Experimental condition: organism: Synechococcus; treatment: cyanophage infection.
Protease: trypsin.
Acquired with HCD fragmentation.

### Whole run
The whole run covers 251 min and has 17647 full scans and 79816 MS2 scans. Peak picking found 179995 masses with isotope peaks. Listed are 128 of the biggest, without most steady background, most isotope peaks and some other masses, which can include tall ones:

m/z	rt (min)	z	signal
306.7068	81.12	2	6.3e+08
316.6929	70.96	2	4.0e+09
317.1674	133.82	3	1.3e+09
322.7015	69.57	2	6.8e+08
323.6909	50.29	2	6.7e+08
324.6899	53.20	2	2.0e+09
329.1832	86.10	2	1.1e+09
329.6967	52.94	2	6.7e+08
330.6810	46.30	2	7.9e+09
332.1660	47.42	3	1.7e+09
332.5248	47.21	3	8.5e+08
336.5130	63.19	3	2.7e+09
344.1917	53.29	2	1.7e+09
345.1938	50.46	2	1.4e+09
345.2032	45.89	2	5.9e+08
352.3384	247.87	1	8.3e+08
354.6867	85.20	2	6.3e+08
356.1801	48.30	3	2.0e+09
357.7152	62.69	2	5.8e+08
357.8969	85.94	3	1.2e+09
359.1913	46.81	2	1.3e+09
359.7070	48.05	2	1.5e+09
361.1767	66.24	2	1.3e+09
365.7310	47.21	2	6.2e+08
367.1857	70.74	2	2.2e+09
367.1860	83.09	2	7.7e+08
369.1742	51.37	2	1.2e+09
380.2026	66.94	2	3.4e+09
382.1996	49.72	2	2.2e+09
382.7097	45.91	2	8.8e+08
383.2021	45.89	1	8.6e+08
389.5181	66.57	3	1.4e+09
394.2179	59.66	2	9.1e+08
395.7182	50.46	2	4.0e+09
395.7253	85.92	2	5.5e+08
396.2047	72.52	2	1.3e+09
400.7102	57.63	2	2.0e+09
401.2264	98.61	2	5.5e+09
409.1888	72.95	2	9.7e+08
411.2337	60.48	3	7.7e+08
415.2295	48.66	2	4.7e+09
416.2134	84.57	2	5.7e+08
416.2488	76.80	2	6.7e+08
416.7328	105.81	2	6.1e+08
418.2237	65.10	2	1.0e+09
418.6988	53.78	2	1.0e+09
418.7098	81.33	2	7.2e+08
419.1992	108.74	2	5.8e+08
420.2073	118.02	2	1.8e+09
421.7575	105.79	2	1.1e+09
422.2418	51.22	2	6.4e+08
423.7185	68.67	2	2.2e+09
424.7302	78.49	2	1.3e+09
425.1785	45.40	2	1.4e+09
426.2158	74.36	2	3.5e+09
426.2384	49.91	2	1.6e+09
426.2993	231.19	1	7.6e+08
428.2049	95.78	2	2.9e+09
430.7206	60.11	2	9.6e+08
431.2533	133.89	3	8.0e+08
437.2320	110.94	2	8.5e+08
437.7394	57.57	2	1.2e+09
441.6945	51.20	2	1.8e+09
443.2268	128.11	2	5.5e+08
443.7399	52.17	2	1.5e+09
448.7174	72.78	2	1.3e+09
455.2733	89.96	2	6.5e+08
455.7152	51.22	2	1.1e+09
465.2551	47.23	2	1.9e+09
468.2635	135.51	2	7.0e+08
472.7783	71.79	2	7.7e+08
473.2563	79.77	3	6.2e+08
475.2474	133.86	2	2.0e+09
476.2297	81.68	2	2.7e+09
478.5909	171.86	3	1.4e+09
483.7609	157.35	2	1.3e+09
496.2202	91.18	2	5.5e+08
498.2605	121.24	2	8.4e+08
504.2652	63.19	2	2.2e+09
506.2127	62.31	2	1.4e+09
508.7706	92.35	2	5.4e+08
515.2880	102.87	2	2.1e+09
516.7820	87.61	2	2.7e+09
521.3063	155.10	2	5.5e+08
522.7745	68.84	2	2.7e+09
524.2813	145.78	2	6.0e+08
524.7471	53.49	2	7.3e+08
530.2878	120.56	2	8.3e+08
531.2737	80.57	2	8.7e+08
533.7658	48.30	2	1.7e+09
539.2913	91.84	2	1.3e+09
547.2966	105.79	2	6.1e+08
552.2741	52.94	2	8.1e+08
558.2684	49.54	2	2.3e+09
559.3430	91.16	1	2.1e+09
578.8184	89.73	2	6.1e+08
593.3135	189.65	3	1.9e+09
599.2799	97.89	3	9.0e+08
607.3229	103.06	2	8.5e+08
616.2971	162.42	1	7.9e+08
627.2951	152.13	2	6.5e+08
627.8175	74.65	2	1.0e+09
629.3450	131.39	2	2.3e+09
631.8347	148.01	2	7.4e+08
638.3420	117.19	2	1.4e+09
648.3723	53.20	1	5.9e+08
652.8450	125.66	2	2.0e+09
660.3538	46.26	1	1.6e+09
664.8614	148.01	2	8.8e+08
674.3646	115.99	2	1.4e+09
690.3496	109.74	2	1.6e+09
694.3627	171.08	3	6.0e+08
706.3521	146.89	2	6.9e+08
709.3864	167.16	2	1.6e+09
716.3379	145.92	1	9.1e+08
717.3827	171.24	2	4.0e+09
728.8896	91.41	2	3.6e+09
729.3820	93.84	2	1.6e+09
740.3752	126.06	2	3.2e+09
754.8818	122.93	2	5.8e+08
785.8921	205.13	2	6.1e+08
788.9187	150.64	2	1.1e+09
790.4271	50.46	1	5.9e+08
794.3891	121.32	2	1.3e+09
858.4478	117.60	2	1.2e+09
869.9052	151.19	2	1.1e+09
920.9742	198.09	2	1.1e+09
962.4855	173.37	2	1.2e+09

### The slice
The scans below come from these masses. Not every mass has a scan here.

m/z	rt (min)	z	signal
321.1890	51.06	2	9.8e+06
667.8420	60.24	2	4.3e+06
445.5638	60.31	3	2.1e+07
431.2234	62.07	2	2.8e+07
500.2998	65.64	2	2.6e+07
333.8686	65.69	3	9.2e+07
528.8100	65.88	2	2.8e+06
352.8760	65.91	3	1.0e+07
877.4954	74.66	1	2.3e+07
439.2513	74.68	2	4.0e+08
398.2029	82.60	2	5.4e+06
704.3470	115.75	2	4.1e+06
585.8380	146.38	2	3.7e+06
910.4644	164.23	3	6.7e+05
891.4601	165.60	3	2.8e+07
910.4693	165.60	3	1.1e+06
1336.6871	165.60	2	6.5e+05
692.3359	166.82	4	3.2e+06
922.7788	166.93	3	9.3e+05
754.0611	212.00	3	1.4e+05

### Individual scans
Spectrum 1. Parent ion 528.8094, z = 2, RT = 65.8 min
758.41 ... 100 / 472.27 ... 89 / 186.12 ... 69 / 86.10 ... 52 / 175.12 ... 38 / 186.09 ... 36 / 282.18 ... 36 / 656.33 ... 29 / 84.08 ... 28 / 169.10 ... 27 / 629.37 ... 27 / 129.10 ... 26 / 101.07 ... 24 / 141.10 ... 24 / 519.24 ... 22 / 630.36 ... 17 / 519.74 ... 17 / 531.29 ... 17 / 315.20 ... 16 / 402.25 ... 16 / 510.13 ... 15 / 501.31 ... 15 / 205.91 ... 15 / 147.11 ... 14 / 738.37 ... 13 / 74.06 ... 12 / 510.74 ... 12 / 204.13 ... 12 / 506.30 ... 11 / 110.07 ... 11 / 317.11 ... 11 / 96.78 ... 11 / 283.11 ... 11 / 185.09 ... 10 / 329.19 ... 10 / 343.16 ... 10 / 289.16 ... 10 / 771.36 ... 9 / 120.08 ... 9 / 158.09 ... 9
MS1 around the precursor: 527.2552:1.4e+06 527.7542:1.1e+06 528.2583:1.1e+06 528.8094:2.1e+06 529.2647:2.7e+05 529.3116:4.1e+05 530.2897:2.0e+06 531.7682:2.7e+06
Ranked matches: {"IK[+57.0215]EQVLNR": 0.85, "[+57.0215]-IKEQVLNR": 0.05}
Too few site-determining ions to place the modification firmly.
What each peak is, assuming the first: 175.12 is y1 | 289.16 is y2 | 402.25 is y3 | 501.31 is y4 | 629.37 is y5 | 758.41 is y6 | 472.27 is y7^2 | 158.09 is y1-NH3 | 282.18 is b2-NH3 | 86.10 is L/I immonium | 101.07 is Q immonium

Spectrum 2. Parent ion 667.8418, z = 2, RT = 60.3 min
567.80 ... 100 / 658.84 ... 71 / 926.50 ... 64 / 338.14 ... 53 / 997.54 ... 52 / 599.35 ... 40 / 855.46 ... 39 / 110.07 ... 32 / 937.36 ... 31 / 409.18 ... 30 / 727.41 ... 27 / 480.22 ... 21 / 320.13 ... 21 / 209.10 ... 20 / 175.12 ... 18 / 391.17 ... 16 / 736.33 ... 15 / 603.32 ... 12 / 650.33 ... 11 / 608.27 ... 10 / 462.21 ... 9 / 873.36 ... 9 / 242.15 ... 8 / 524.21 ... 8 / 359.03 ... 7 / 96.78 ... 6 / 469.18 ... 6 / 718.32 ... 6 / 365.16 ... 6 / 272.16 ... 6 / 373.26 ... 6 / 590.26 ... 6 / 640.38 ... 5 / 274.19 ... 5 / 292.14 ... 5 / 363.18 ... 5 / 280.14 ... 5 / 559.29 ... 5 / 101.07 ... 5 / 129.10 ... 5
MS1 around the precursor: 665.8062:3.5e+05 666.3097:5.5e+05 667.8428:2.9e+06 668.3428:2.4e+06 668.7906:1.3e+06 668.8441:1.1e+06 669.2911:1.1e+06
Ranked matches: {"EAHAAQQPEVVR": 0.99}
What each peak is: 175.12 is y1 | 274.19 is y2 | 373.26 is y3 | 599.35 is y5 | 727.41 is y6 | 855.46 is y7 | 926.50 is y8 | 997.54 is y9 | 567.80 is y10^2 | 603.32 is y11^2 | 338.14 is b3 | 409.18 is b4 | 480.22 is b5 | 608.27 is b6 | 736.33 is b7 | 559.29 is y10-NH3^2 | 320.13 is b3-H2O | 391.17 is b4-H2O | 462.21 is b5-H2O | 590.26 is b6-H2O | 718.32 is b7-H2O | 658.84 is precursor-H2O^2 | 209.10 is int AH | 280.14 is int AHA | 101.07 is Q immonium | 110.07 is H immonium

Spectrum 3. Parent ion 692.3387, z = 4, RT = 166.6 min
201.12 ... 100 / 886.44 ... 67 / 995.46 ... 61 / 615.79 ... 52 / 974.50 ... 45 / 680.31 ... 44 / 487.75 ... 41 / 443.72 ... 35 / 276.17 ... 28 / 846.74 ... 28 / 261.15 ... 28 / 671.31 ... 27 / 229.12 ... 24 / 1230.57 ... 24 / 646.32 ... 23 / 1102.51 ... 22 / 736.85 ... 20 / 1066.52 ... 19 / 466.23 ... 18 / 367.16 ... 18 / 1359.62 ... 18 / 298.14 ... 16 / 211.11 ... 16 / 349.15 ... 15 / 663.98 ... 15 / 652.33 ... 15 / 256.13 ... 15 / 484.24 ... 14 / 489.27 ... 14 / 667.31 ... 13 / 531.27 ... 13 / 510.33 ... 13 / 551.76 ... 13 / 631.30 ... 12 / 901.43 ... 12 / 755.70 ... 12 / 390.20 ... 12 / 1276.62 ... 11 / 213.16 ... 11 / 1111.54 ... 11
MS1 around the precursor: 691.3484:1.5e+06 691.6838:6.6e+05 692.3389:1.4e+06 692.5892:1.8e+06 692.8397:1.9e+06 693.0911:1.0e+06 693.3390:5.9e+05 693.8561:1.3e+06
Ranked matches: {"EVSSVFKPGESFIEGASEPHYVENK": 0.99}
What each peak is: 261.15 is y2 | 390.20 is y3 | 489.27 is y4 | 652.33 is y5 | 886.44 is y7 | 443.72 is y7^2 | 1102.51 is y9 | 551.76 is y9^2 | 1230.57 is y11 | 615.79 is y11^2 | 1359.62 is y12 | 680.31 is y12^2 | 736.85 is y13^2 | 995.46 is y18^2 | 663.98 is y18^3 | 755.70 is y20^3 | 846.74 is y23^3 | 229.12 is b2 | 671.31 is y12-H2O^2 | 211.11 is b2-H2O | 298.14 is b3-H2O | 484.24 is b5-H2O | 631.30 is b6-H2O | 1276.62 is b12-H2O | 201.12 is a2 | 276.17 is int FK

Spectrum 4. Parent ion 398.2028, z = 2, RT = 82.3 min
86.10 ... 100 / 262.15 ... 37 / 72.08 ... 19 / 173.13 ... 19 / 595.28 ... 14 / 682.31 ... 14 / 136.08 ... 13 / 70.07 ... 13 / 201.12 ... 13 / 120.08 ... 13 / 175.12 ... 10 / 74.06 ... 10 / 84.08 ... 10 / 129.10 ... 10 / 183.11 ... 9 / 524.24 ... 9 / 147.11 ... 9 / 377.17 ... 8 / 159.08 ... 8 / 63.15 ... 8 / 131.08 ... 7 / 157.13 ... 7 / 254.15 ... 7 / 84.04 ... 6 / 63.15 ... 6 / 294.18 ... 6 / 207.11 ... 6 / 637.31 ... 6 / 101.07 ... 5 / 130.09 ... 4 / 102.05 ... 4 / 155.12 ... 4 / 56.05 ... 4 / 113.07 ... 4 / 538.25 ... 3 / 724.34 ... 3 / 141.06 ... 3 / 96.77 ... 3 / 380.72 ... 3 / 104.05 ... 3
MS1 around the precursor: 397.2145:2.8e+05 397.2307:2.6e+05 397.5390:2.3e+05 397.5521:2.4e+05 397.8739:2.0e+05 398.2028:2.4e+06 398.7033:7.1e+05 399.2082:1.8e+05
Ranked matches: {"LSAFN[+0.9840]SR": 0.98}
What each peak is: 175.12 is y1 | 262.15 is y2 | 377.17 is y3 | 524.24 is y4 | 595.28 is y5 | 682.31 is y6 | 201.12 is b2 | 183.11 is b2-H2O | 254.15 is b3-H2O | 173.13 is a2 | 131.08 is int SA-CO | 141.06 is int SA-H2O | 159.08 is int SA | 86.10 is L/I immonium | 120.08 is F immonium

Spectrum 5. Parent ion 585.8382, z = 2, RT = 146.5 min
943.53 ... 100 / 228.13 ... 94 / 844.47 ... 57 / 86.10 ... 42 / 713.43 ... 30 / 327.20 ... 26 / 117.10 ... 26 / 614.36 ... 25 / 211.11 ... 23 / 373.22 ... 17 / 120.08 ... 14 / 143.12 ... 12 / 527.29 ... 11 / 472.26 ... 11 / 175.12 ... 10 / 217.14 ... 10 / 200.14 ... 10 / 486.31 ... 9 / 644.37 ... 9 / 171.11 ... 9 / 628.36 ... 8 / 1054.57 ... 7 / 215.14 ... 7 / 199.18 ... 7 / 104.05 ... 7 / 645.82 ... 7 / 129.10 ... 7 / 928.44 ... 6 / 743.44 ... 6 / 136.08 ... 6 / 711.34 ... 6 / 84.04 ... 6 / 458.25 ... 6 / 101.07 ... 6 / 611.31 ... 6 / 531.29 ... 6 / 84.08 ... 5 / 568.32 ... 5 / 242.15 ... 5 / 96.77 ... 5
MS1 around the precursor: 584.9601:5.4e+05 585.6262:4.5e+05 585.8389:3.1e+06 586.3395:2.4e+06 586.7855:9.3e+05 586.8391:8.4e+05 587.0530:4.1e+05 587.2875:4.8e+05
Ranked matches: {"VQVMVQLPTR": 0.99}
What each peak is: 175.12 is y1 | 373.22 is y3 | 614.36 is y5 | 713.43 is y6 | 844.47 is y7 | 943.53 is y8 | 228.13 is b2 | 327.20 is b3 | 458.25 is b4 | 1054.57 is y9-NH3 | 527.29 is y9-H2O^2 | 211.11 is b2-NH3 | 200.14 is a2 | 242.15 is int QL | 472.26 is int MVQL | 84.04 is Q-NH3 immonium | 86.10 is L/I immonium | 101.07 is Q immonium | 104.05 is M immonium

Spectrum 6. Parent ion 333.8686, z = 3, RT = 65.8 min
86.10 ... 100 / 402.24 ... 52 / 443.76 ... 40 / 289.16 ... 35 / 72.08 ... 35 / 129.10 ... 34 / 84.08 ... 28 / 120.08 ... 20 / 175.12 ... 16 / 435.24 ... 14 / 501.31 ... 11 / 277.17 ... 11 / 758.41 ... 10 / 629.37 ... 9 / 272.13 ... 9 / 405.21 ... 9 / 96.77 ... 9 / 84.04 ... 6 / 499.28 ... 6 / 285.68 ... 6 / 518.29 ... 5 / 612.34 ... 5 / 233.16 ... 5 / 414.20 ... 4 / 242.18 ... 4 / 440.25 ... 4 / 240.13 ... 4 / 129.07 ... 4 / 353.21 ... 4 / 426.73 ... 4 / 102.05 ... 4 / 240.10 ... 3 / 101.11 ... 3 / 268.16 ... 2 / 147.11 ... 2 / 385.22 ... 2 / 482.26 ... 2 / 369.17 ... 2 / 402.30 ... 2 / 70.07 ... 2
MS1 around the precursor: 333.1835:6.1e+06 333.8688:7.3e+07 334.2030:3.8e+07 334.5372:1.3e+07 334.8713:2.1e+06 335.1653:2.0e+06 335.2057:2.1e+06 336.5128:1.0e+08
Against scan 1, the neutral mass is about 57.02 Da lighter. Shared peaks include scan 1's y1, y2, y3, y4, y5 and y6. Shifted by that mass, divided by the ion's charge: that scan's y7^2 to 443.76.
Ranked matches: {"IKEQVLNR": 0.99}
What each peak is: 175.12 is y1 | 289.16 is y2 | 402.24 is y3 | 501.31 is y4 | 629.37 is y5 | 758.41 is y6 | 443.76 is y7^2 | 242.18 is b2 | 499.28 is b4 | 272.13 is y2-NH3 | 385.22 is y3-NH3 | 612.34 is y5-NH3 | 435.24 is y7-NH3^2 | 353.21 is b3-H2O | 482.26 is b4-NH3 | 72.08 is V immonium | 84.04 is E-H2O immonium | 84.08 is K-NH3 immonium | 86.10 is L/I immonium | 101.11 is K immonium | 102.05 is E immonium

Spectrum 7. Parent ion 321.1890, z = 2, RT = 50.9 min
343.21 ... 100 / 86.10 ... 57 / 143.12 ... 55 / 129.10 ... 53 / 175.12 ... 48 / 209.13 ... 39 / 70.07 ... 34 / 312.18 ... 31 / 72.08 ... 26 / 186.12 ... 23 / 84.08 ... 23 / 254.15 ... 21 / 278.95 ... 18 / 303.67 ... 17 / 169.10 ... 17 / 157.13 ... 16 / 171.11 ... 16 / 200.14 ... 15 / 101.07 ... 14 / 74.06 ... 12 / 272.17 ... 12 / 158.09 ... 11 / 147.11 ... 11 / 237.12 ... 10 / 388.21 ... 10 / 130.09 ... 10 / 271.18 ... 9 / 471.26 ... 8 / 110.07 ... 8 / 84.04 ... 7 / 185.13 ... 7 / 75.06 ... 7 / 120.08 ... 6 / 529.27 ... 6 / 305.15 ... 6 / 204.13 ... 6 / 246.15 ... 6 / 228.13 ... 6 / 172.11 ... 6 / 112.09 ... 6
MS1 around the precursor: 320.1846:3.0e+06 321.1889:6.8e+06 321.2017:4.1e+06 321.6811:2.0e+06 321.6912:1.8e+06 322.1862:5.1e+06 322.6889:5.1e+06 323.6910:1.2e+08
Ranked matches: unknown

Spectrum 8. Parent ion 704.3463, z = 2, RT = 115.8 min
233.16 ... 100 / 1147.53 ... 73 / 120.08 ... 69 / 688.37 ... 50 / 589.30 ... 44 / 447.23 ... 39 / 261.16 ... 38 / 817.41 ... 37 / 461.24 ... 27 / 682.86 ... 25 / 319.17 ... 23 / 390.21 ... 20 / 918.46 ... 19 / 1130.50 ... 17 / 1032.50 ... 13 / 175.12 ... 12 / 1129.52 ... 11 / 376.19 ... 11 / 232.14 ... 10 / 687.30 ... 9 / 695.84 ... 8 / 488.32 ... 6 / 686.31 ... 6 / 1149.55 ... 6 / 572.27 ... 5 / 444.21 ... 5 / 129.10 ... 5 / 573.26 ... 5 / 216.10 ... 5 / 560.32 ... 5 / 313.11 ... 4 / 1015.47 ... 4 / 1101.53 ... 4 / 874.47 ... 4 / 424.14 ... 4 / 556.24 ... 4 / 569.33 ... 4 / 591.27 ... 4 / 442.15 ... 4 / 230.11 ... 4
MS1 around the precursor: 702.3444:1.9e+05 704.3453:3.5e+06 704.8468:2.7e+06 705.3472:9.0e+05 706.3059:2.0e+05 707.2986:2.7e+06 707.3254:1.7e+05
Ranked matches: {"FLS[+27.9949]NTEVQAASGR": 0.90}
What each peak is: 175.12 is y1 | 232.14 is y2 | 319.17 is y3 | 390.21 is y4 | 461.24 is y5 | 589.30 is y6 | 688.37 is y7 | 817.41 is y8 | 918.46 is y9 | 1032.50 is y10 | 1147.53 is y11 | 261.16 is b2 | 376.19 is b3 | 591.27 is b5 | 572.27 is y6-NH3 | 1015.47 is y10-NH3 | 1129.52 is y11-H2O | 1130.50 is y11-NH3 | 573.26 is b5-H2O | 233.16 is a2 | 695.84 is precursor-NH3^2 | 216.10 is int NT | 230.11 is int AAS | 120.08 is F immonium

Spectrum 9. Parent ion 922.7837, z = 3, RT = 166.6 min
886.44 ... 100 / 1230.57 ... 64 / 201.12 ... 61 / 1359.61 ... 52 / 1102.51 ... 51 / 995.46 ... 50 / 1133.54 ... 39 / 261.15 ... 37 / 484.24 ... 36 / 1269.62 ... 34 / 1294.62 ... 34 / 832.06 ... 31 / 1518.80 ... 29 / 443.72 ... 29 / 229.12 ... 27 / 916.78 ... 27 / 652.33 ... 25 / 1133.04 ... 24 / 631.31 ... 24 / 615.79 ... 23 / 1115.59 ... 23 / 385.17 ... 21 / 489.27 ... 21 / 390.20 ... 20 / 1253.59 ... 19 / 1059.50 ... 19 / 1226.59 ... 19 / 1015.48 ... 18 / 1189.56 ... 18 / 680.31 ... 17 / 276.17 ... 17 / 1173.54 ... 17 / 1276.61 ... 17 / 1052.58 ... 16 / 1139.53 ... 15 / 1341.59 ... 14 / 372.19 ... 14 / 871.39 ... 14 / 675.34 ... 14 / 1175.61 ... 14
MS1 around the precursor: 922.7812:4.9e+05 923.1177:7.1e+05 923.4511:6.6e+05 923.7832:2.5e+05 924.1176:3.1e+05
The same neutral mass as scan 3, in a different charge state and at about the same time. Shared peaks include scan 3's y7, y7^2, y9, y11, y11^2, y12, y12^2 and y18^2.
Ranked matches: {"EVSSVFKPGESFIEGASEPHYVENK": 0.99}
What each peak is: 261.15 is y2 | 390.20 is y3 | 489.27 is y4 | 652.33 is y5 | 886.44 is y7 | 443.72 is y7^2 | 1015.48 is y8 | 1102.51 is y9 | 1173.54 is y10 | 1230.57 is y11 | 615.79 is y11^2 | 1359.61 is y12 | 680.31 is y12^2 | 995.46 is y18^2 | 1059.50 is y19^2 | 1133.04 is y20^2 | 1269.62 is y23^2 | 229.12 is b2 | 1294.62 is b12 | 1139.53 is b21^2 | 1253.59 is b23^2 | 372.19 is y3-H2O | 1341.59 is y12-H2O | 385.17 is b4-H2O | 484.24 is b5-H2O | 631.31 is b6-H2O | 1276.61 is b12-H2O | 201.12 is a2 | 916.78 is precursor-H2O^3 | 276.17 is int FK | 1133.54 is y20^2+i

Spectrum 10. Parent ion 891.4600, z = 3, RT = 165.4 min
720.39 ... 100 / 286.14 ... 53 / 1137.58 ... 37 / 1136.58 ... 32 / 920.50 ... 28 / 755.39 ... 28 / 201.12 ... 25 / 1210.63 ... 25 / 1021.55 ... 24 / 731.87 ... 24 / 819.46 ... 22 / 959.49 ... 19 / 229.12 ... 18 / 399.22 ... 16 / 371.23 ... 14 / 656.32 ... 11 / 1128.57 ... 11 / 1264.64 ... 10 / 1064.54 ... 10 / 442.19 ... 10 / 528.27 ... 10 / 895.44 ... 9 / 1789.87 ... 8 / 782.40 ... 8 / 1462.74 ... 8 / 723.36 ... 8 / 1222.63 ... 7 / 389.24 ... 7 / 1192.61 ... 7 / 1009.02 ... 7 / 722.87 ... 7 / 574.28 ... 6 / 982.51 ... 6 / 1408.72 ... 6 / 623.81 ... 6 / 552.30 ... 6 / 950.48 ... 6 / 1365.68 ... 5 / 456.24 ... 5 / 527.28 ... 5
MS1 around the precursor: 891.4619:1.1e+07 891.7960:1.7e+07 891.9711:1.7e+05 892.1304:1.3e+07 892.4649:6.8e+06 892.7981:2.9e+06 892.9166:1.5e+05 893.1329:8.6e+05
Ranked matches: {"DLGIEQVKPETPTQDTTVPAYLEK": 0.99}
What each peak is: 389.24 is y3 | 552.30 is y4 | 720.39 is y6 | 819.46 is y7 | 920.50 is y8 | 1021.55 is y9 | 1136.58 is y10 | 1264.64 is y11 | 1365.68 is y12 | 1462.74 is y13 | 731.87 is y13^2 | 782.40 is y14^2 | 1789.87 is y16 | 895.44 is y16^2 | 959.49 is y17^2 | 1009.02 is y18^2 | 1137.58 is y20^2 | 1222.63 is y22^2 | 229.12 is b2 | 286.14 is b3 | 399.22 is b4 | 528.27 is b5 | 656.32 is b6 | 755.39 is b7 | 1210.63 is b11 | 1408.72 is b13 | 371.23 is y3-H2O | 623.81 is y11-H2O^2 | 722.87 is y13-H2O^2 | 723.36 is y13-NH3^2 | 950.48 is y17-H2O^2 | 1064.54 is y19-NH3^2 | 1128.57 is y20-H2O^2 | 1192.61 is b11-H2O | 201.12 is a2 | 442.19 is int PTQD | 456.24 is int KPET | 574.28 is int PAYLE

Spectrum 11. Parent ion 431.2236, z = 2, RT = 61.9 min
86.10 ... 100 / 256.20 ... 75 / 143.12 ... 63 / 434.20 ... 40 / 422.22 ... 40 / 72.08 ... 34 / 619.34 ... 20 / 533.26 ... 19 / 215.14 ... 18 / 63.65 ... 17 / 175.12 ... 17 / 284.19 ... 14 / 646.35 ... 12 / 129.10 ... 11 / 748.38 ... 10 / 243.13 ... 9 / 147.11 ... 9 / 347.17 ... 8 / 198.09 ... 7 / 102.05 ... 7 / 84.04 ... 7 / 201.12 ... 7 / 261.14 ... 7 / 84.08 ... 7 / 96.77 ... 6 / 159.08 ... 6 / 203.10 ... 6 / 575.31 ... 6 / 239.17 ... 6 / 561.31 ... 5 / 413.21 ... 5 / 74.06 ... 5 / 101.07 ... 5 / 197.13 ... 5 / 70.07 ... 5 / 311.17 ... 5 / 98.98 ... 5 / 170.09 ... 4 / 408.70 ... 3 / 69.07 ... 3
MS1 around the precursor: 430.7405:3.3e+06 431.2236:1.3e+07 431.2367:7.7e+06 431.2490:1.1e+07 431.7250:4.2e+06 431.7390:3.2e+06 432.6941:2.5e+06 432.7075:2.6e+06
Ranked matches: {"QSLVSGDR": 0.99}
What each peak is: 175.12 is y1 | 347.17 is y3 | 434.20 is y4 | 533.26 is y5 | 646.35 is y6 | 198.09 is b2-H2O | 311.17 is b3-H2O | 101.07 is a1 | 422.22 is precursor-H2O^2 | 201.12 is int SL | 72.08 is V immonium | 84.04 is Q-NH3 immonium | 86.10 is L/I immonium

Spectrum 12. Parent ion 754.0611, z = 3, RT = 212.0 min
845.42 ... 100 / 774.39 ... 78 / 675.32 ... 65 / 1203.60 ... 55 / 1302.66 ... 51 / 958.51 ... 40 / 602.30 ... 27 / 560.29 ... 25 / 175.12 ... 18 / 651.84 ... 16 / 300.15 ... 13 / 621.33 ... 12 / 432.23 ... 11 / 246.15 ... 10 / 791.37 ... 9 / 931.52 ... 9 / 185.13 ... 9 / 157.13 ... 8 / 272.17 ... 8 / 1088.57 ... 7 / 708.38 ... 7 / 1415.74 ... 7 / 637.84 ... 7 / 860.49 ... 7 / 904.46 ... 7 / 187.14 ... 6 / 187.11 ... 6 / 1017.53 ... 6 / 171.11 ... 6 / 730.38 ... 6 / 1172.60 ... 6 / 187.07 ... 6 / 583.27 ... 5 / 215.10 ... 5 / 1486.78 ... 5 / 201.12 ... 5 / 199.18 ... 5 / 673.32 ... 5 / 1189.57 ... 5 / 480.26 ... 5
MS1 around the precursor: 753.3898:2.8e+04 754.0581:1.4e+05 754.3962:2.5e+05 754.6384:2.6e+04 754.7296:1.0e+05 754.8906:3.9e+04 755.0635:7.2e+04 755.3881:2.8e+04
Ranked matches: {"ADLIAHPQLEDVLAVDQWAR": 0.99}
What each peak is: 175.12 is y1 | 246.15 is y2 | 432.23 is y3 | 560.29 is y4 | 675.32 is y5 | 774.39 is y6 | 845.42 is y7 | 958.51 is y8 | 1172.60 is y10 | 730.38 is y19^3 | 187.07 is b2 | 300.15 is b3 | 621.33 is b6 | 480.26 is b9^2 | 1088.57 is b10 | 1203.60 is b11 | 602.30 is b11^2 | 1302.66 is b12 | 651.84 is b12^2 | 1415.74 is b13 | 708.38 is b13^2 | 1486.78 is b14 | 157.13 is int IA-CO | 171.11 is int AV | 185.13 is int IA | 187.11 is int DV-CO | 215.10 is int DV | 583.27 is int PQLED

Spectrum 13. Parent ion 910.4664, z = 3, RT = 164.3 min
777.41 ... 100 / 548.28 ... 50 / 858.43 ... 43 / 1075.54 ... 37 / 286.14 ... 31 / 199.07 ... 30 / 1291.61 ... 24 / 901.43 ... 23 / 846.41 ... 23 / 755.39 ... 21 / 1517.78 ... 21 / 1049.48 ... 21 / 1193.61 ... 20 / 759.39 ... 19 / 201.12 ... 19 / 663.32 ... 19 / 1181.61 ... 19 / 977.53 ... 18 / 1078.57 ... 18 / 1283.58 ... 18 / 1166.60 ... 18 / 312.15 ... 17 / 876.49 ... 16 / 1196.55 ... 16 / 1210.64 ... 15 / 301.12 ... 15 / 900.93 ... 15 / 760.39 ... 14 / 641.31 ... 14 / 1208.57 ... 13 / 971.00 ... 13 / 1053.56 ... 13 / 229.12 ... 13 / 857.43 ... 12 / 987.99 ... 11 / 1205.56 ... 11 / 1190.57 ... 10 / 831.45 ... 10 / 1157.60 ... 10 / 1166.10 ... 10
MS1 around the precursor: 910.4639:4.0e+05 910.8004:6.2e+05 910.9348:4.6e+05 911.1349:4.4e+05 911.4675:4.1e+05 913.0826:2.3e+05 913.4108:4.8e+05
Ranked matches: {"DLGIEQVKPETPTQDTTVPAYLE[+57.0215]K": 0.30, "DLGIEQVKPETPTQDTTVPAYLEK[+57.0215]": 0.05}
Too few site-determining ions to place the modification firmly.
What each peak is, assuming the first: 777.41 is y6 | 876.49 is y7 | 977.53 is y8 | 1078.57 is y9 | 1193.61 is y10 | 760.39 is y13^2 | 987.99 is y17^2 | 1166.10 is y20^2 | 229.12 is b2 | 286.14 is b3 | 755.39 is b7 | 1210.64 is b11 | 759.39 is y6-H2O | 1157.60 is y20-NH3^2 | 201.12 is a2 | 1166.60 is y20^2+i

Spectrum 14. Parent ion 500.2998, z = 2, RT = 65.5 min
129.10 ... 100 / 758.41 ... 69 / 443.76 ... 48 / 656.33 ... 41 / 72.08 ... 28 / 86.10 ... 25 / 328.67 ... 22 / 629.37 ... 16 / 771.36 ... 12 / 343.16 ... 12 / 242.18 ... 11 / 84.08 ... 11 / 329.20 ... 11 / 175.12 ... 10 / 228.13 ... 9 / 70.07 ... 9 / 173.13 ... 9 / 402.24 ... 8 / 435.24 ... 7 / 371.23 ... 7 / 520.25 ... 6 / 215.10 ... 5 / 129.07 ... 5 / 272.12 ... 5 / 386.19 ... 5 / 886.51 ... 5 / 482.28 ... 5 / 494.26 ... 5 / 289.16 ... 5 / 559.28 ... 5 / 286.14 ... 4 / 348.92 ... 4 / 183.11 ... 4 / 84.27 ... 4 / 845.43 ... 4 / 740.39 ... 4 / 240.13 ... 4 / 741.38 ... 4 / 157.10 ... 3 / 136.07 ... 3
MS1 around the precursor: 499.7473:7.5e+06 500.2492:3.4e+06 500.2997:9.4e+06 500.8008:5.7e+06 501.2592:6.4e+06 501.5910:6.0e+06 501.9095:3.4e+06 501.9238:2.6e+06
Same neutral mass as scan 6, at another charge and at about the same time. Shared peaks include that scan's b2, y1, y2, y3, y5, y6 and y7^2.
Ranked matches: {"IKEQVLNR": 0.99}
What each peak is: 175.12 is y1 | 289.16 is y2 | 402.24 is y3 | 629.37 is y5 | 758.41 is y6 | 886.51 is y7 | 443.76 is y7^2 | 242.18 is b2 | 371.23 is b3 | 740.39 is y6-H2O | 741.38 is y6-NH3 | 435.24 is y7-NH3^2 | 72.08 is V immonium | 84.08 is K-NH3 immonium | 86.10 is L/I immonium
Probably mixed in: AGVDPTEPGR, charge 2, m/z 499.75; its peaks: 129.07 is b2 | 228.13 is b3 | 343.16 is b4 | 559.28 is y5 | 656.33 is y6 | 771.36 is y7

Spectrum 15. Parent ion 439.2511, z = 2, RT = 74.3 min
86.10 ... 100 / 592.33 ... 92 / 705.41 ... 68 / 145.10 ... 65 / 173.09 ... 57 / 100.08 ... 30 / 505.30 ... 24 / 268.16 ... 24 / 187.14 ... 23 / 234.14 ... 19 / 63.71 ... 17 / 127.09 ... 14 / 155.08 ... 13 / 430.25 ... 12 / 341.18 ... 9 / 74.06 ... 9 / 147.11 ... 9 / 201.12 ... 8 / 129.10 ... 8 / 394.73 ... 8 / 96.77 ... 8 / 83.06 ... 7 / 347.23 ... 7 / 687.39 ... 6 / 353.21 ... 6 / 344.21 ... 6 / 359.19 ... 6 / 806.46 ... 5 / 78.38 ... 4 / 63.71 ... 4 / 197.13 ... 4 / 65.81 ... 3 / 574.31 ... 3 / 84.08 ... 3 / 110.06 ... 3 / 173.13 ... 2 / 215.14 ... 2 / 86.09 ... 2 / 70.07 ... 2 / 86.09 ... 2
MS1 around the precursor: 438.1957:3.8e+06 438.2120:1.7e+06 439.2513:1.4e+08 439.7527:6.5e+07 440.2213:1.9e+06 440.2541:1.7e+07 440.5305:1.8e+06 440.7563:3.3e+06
Ranked matches: {"ATLSGTISK": 0.99}
What each peak is: 147.11 is y1 | 234.14 is y2 | 347.23 is y3 | 505.30 is y5 | 592.33 is y6 | 705.41 is y7 | 353.21 is y7^2 | 806.46 is y8 | 173.09 is b2 | 129.10 is y1-H2O | 574.31 is y6-H2O | 687.39 is y7-H2O | 344.21 is y7-H2O^2 | 394.73 is y8-H2O^2 | 155.08 is b2-H2O | 268.16 is b3-H2O | 145.10 is a2 | 430.25 is precursor-H2O^2 | 173.13 is int LS-CO | 187.14 is int TL-CO | 197.13 is int TL-H2O | 201.12 is int LS | 215.14 is int TL | 359.19 is int TLSG | 74.06 is T immonium | 84.08 is K-NH3 immonium | 86.10 is L/I immonium

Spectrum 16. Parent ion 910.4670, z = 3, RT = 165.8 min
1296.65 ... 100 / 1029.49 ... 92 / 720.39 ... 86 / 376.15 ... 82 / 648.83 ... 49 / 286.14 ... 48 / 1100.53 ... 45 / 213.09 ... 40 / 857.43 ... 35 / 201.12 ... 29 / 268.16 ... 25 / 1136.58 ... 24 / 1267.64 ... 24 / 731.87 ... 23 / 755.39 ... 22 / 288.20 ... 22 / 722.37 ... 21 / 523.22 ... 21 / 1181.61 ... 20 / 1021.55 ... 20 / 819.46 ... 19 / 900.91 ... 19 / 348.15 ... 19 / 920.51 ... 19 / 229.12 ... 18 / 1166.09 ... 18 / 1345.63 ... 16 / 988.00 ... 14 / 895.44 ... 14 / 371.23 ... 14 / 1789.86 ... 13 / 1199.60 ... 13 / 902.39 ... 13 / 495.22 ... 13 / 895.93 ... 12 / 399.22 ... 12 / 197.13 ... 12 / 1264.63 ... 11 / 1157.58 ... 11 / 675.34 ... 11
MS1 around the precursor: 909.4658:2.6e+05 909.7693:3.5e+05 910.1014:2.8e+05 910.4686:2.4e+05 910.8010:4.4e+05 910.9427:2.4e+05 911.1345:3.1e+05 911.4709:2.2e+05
Relative to scan 10, this peptide measures about 57.02 Da heavier. The peaks in common include scan 10's y7, y8, y9, y10, y11, y13^2, y16 and y16^2. Shifted by that mass, divided by the ion's charge: that scan's b11 to 1267.64, y17^2 to 988.00, y20^2 to 1166.09.
Ranked matches: {"DLGIEQVK[+57.0215]PETPTQDTTVPAYLEK": 0.90}
What each peak is: 720.39 is y6 | 819.46 is y7 | 920.51 is y8 | 1021.55 is y9 | 1136.58 is y10 | 1264.63 is y11 | 731.87 is y13^2 | 1789.86 is y16 | 895.44 is y16^2 | 988.00 is y17^2 | 1166.09 is y20^2 | 229.12 is b2 | 286.14 is b3 | 399.22 is b4 | 755.39 is b7 | 1267.64 is b11 | 371.23 is y3-H2O | 1157.58 is y20-NH3^2 | 201.12 is a2 | 268.16 is int VPA

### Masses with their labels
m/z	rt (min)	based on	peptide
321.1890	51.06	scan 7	not assigned
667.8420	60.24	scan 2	EAHAAQQPEVVR
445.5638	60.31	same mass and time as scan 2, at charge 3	EAHAAQQPEVVR
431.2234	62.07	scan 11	QSLVSGDR
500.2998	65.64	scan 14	IKEQVLNR
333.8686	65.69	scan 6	IKEQVLNR
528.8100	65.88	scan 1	IK[+57.0215]EQVLNR (site uncertain)
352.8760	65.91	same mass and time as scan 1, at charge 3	IK[+57.0215]EQVLNR (site uncertain)
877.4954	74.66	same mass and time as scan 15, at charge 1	ATLSGTISK
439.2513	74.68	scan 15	ATLSGTISK
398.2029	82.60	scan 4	LSAFN[+0.9840]SR
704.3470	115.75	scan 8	FLS[+27.9949]NTEVQAASGR
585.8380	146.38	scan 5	VQVMVQLPTR
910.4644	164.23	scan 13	DLGIEQVKPETPTQDTTVPAYLE[+57.0215]K (only a guess)
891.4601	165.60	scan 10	DLGIEQVKPETPTQDTTVPAYLEK
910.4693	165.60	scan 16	DLGIEQVK[+57.0215]PETPTQDTTVPAYLEK
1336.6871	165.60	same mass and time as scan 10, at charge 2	DLGIEQVKPETPTQDTTVPAYLEK
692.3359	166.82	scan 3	EVSSVFKPGESFIEGASEPHYVENK
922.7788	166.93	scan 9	EVSSVFKPGESFIEGASEPHYVENK
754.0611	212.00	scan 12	ADLIAHPQLEDVLAVDQWAR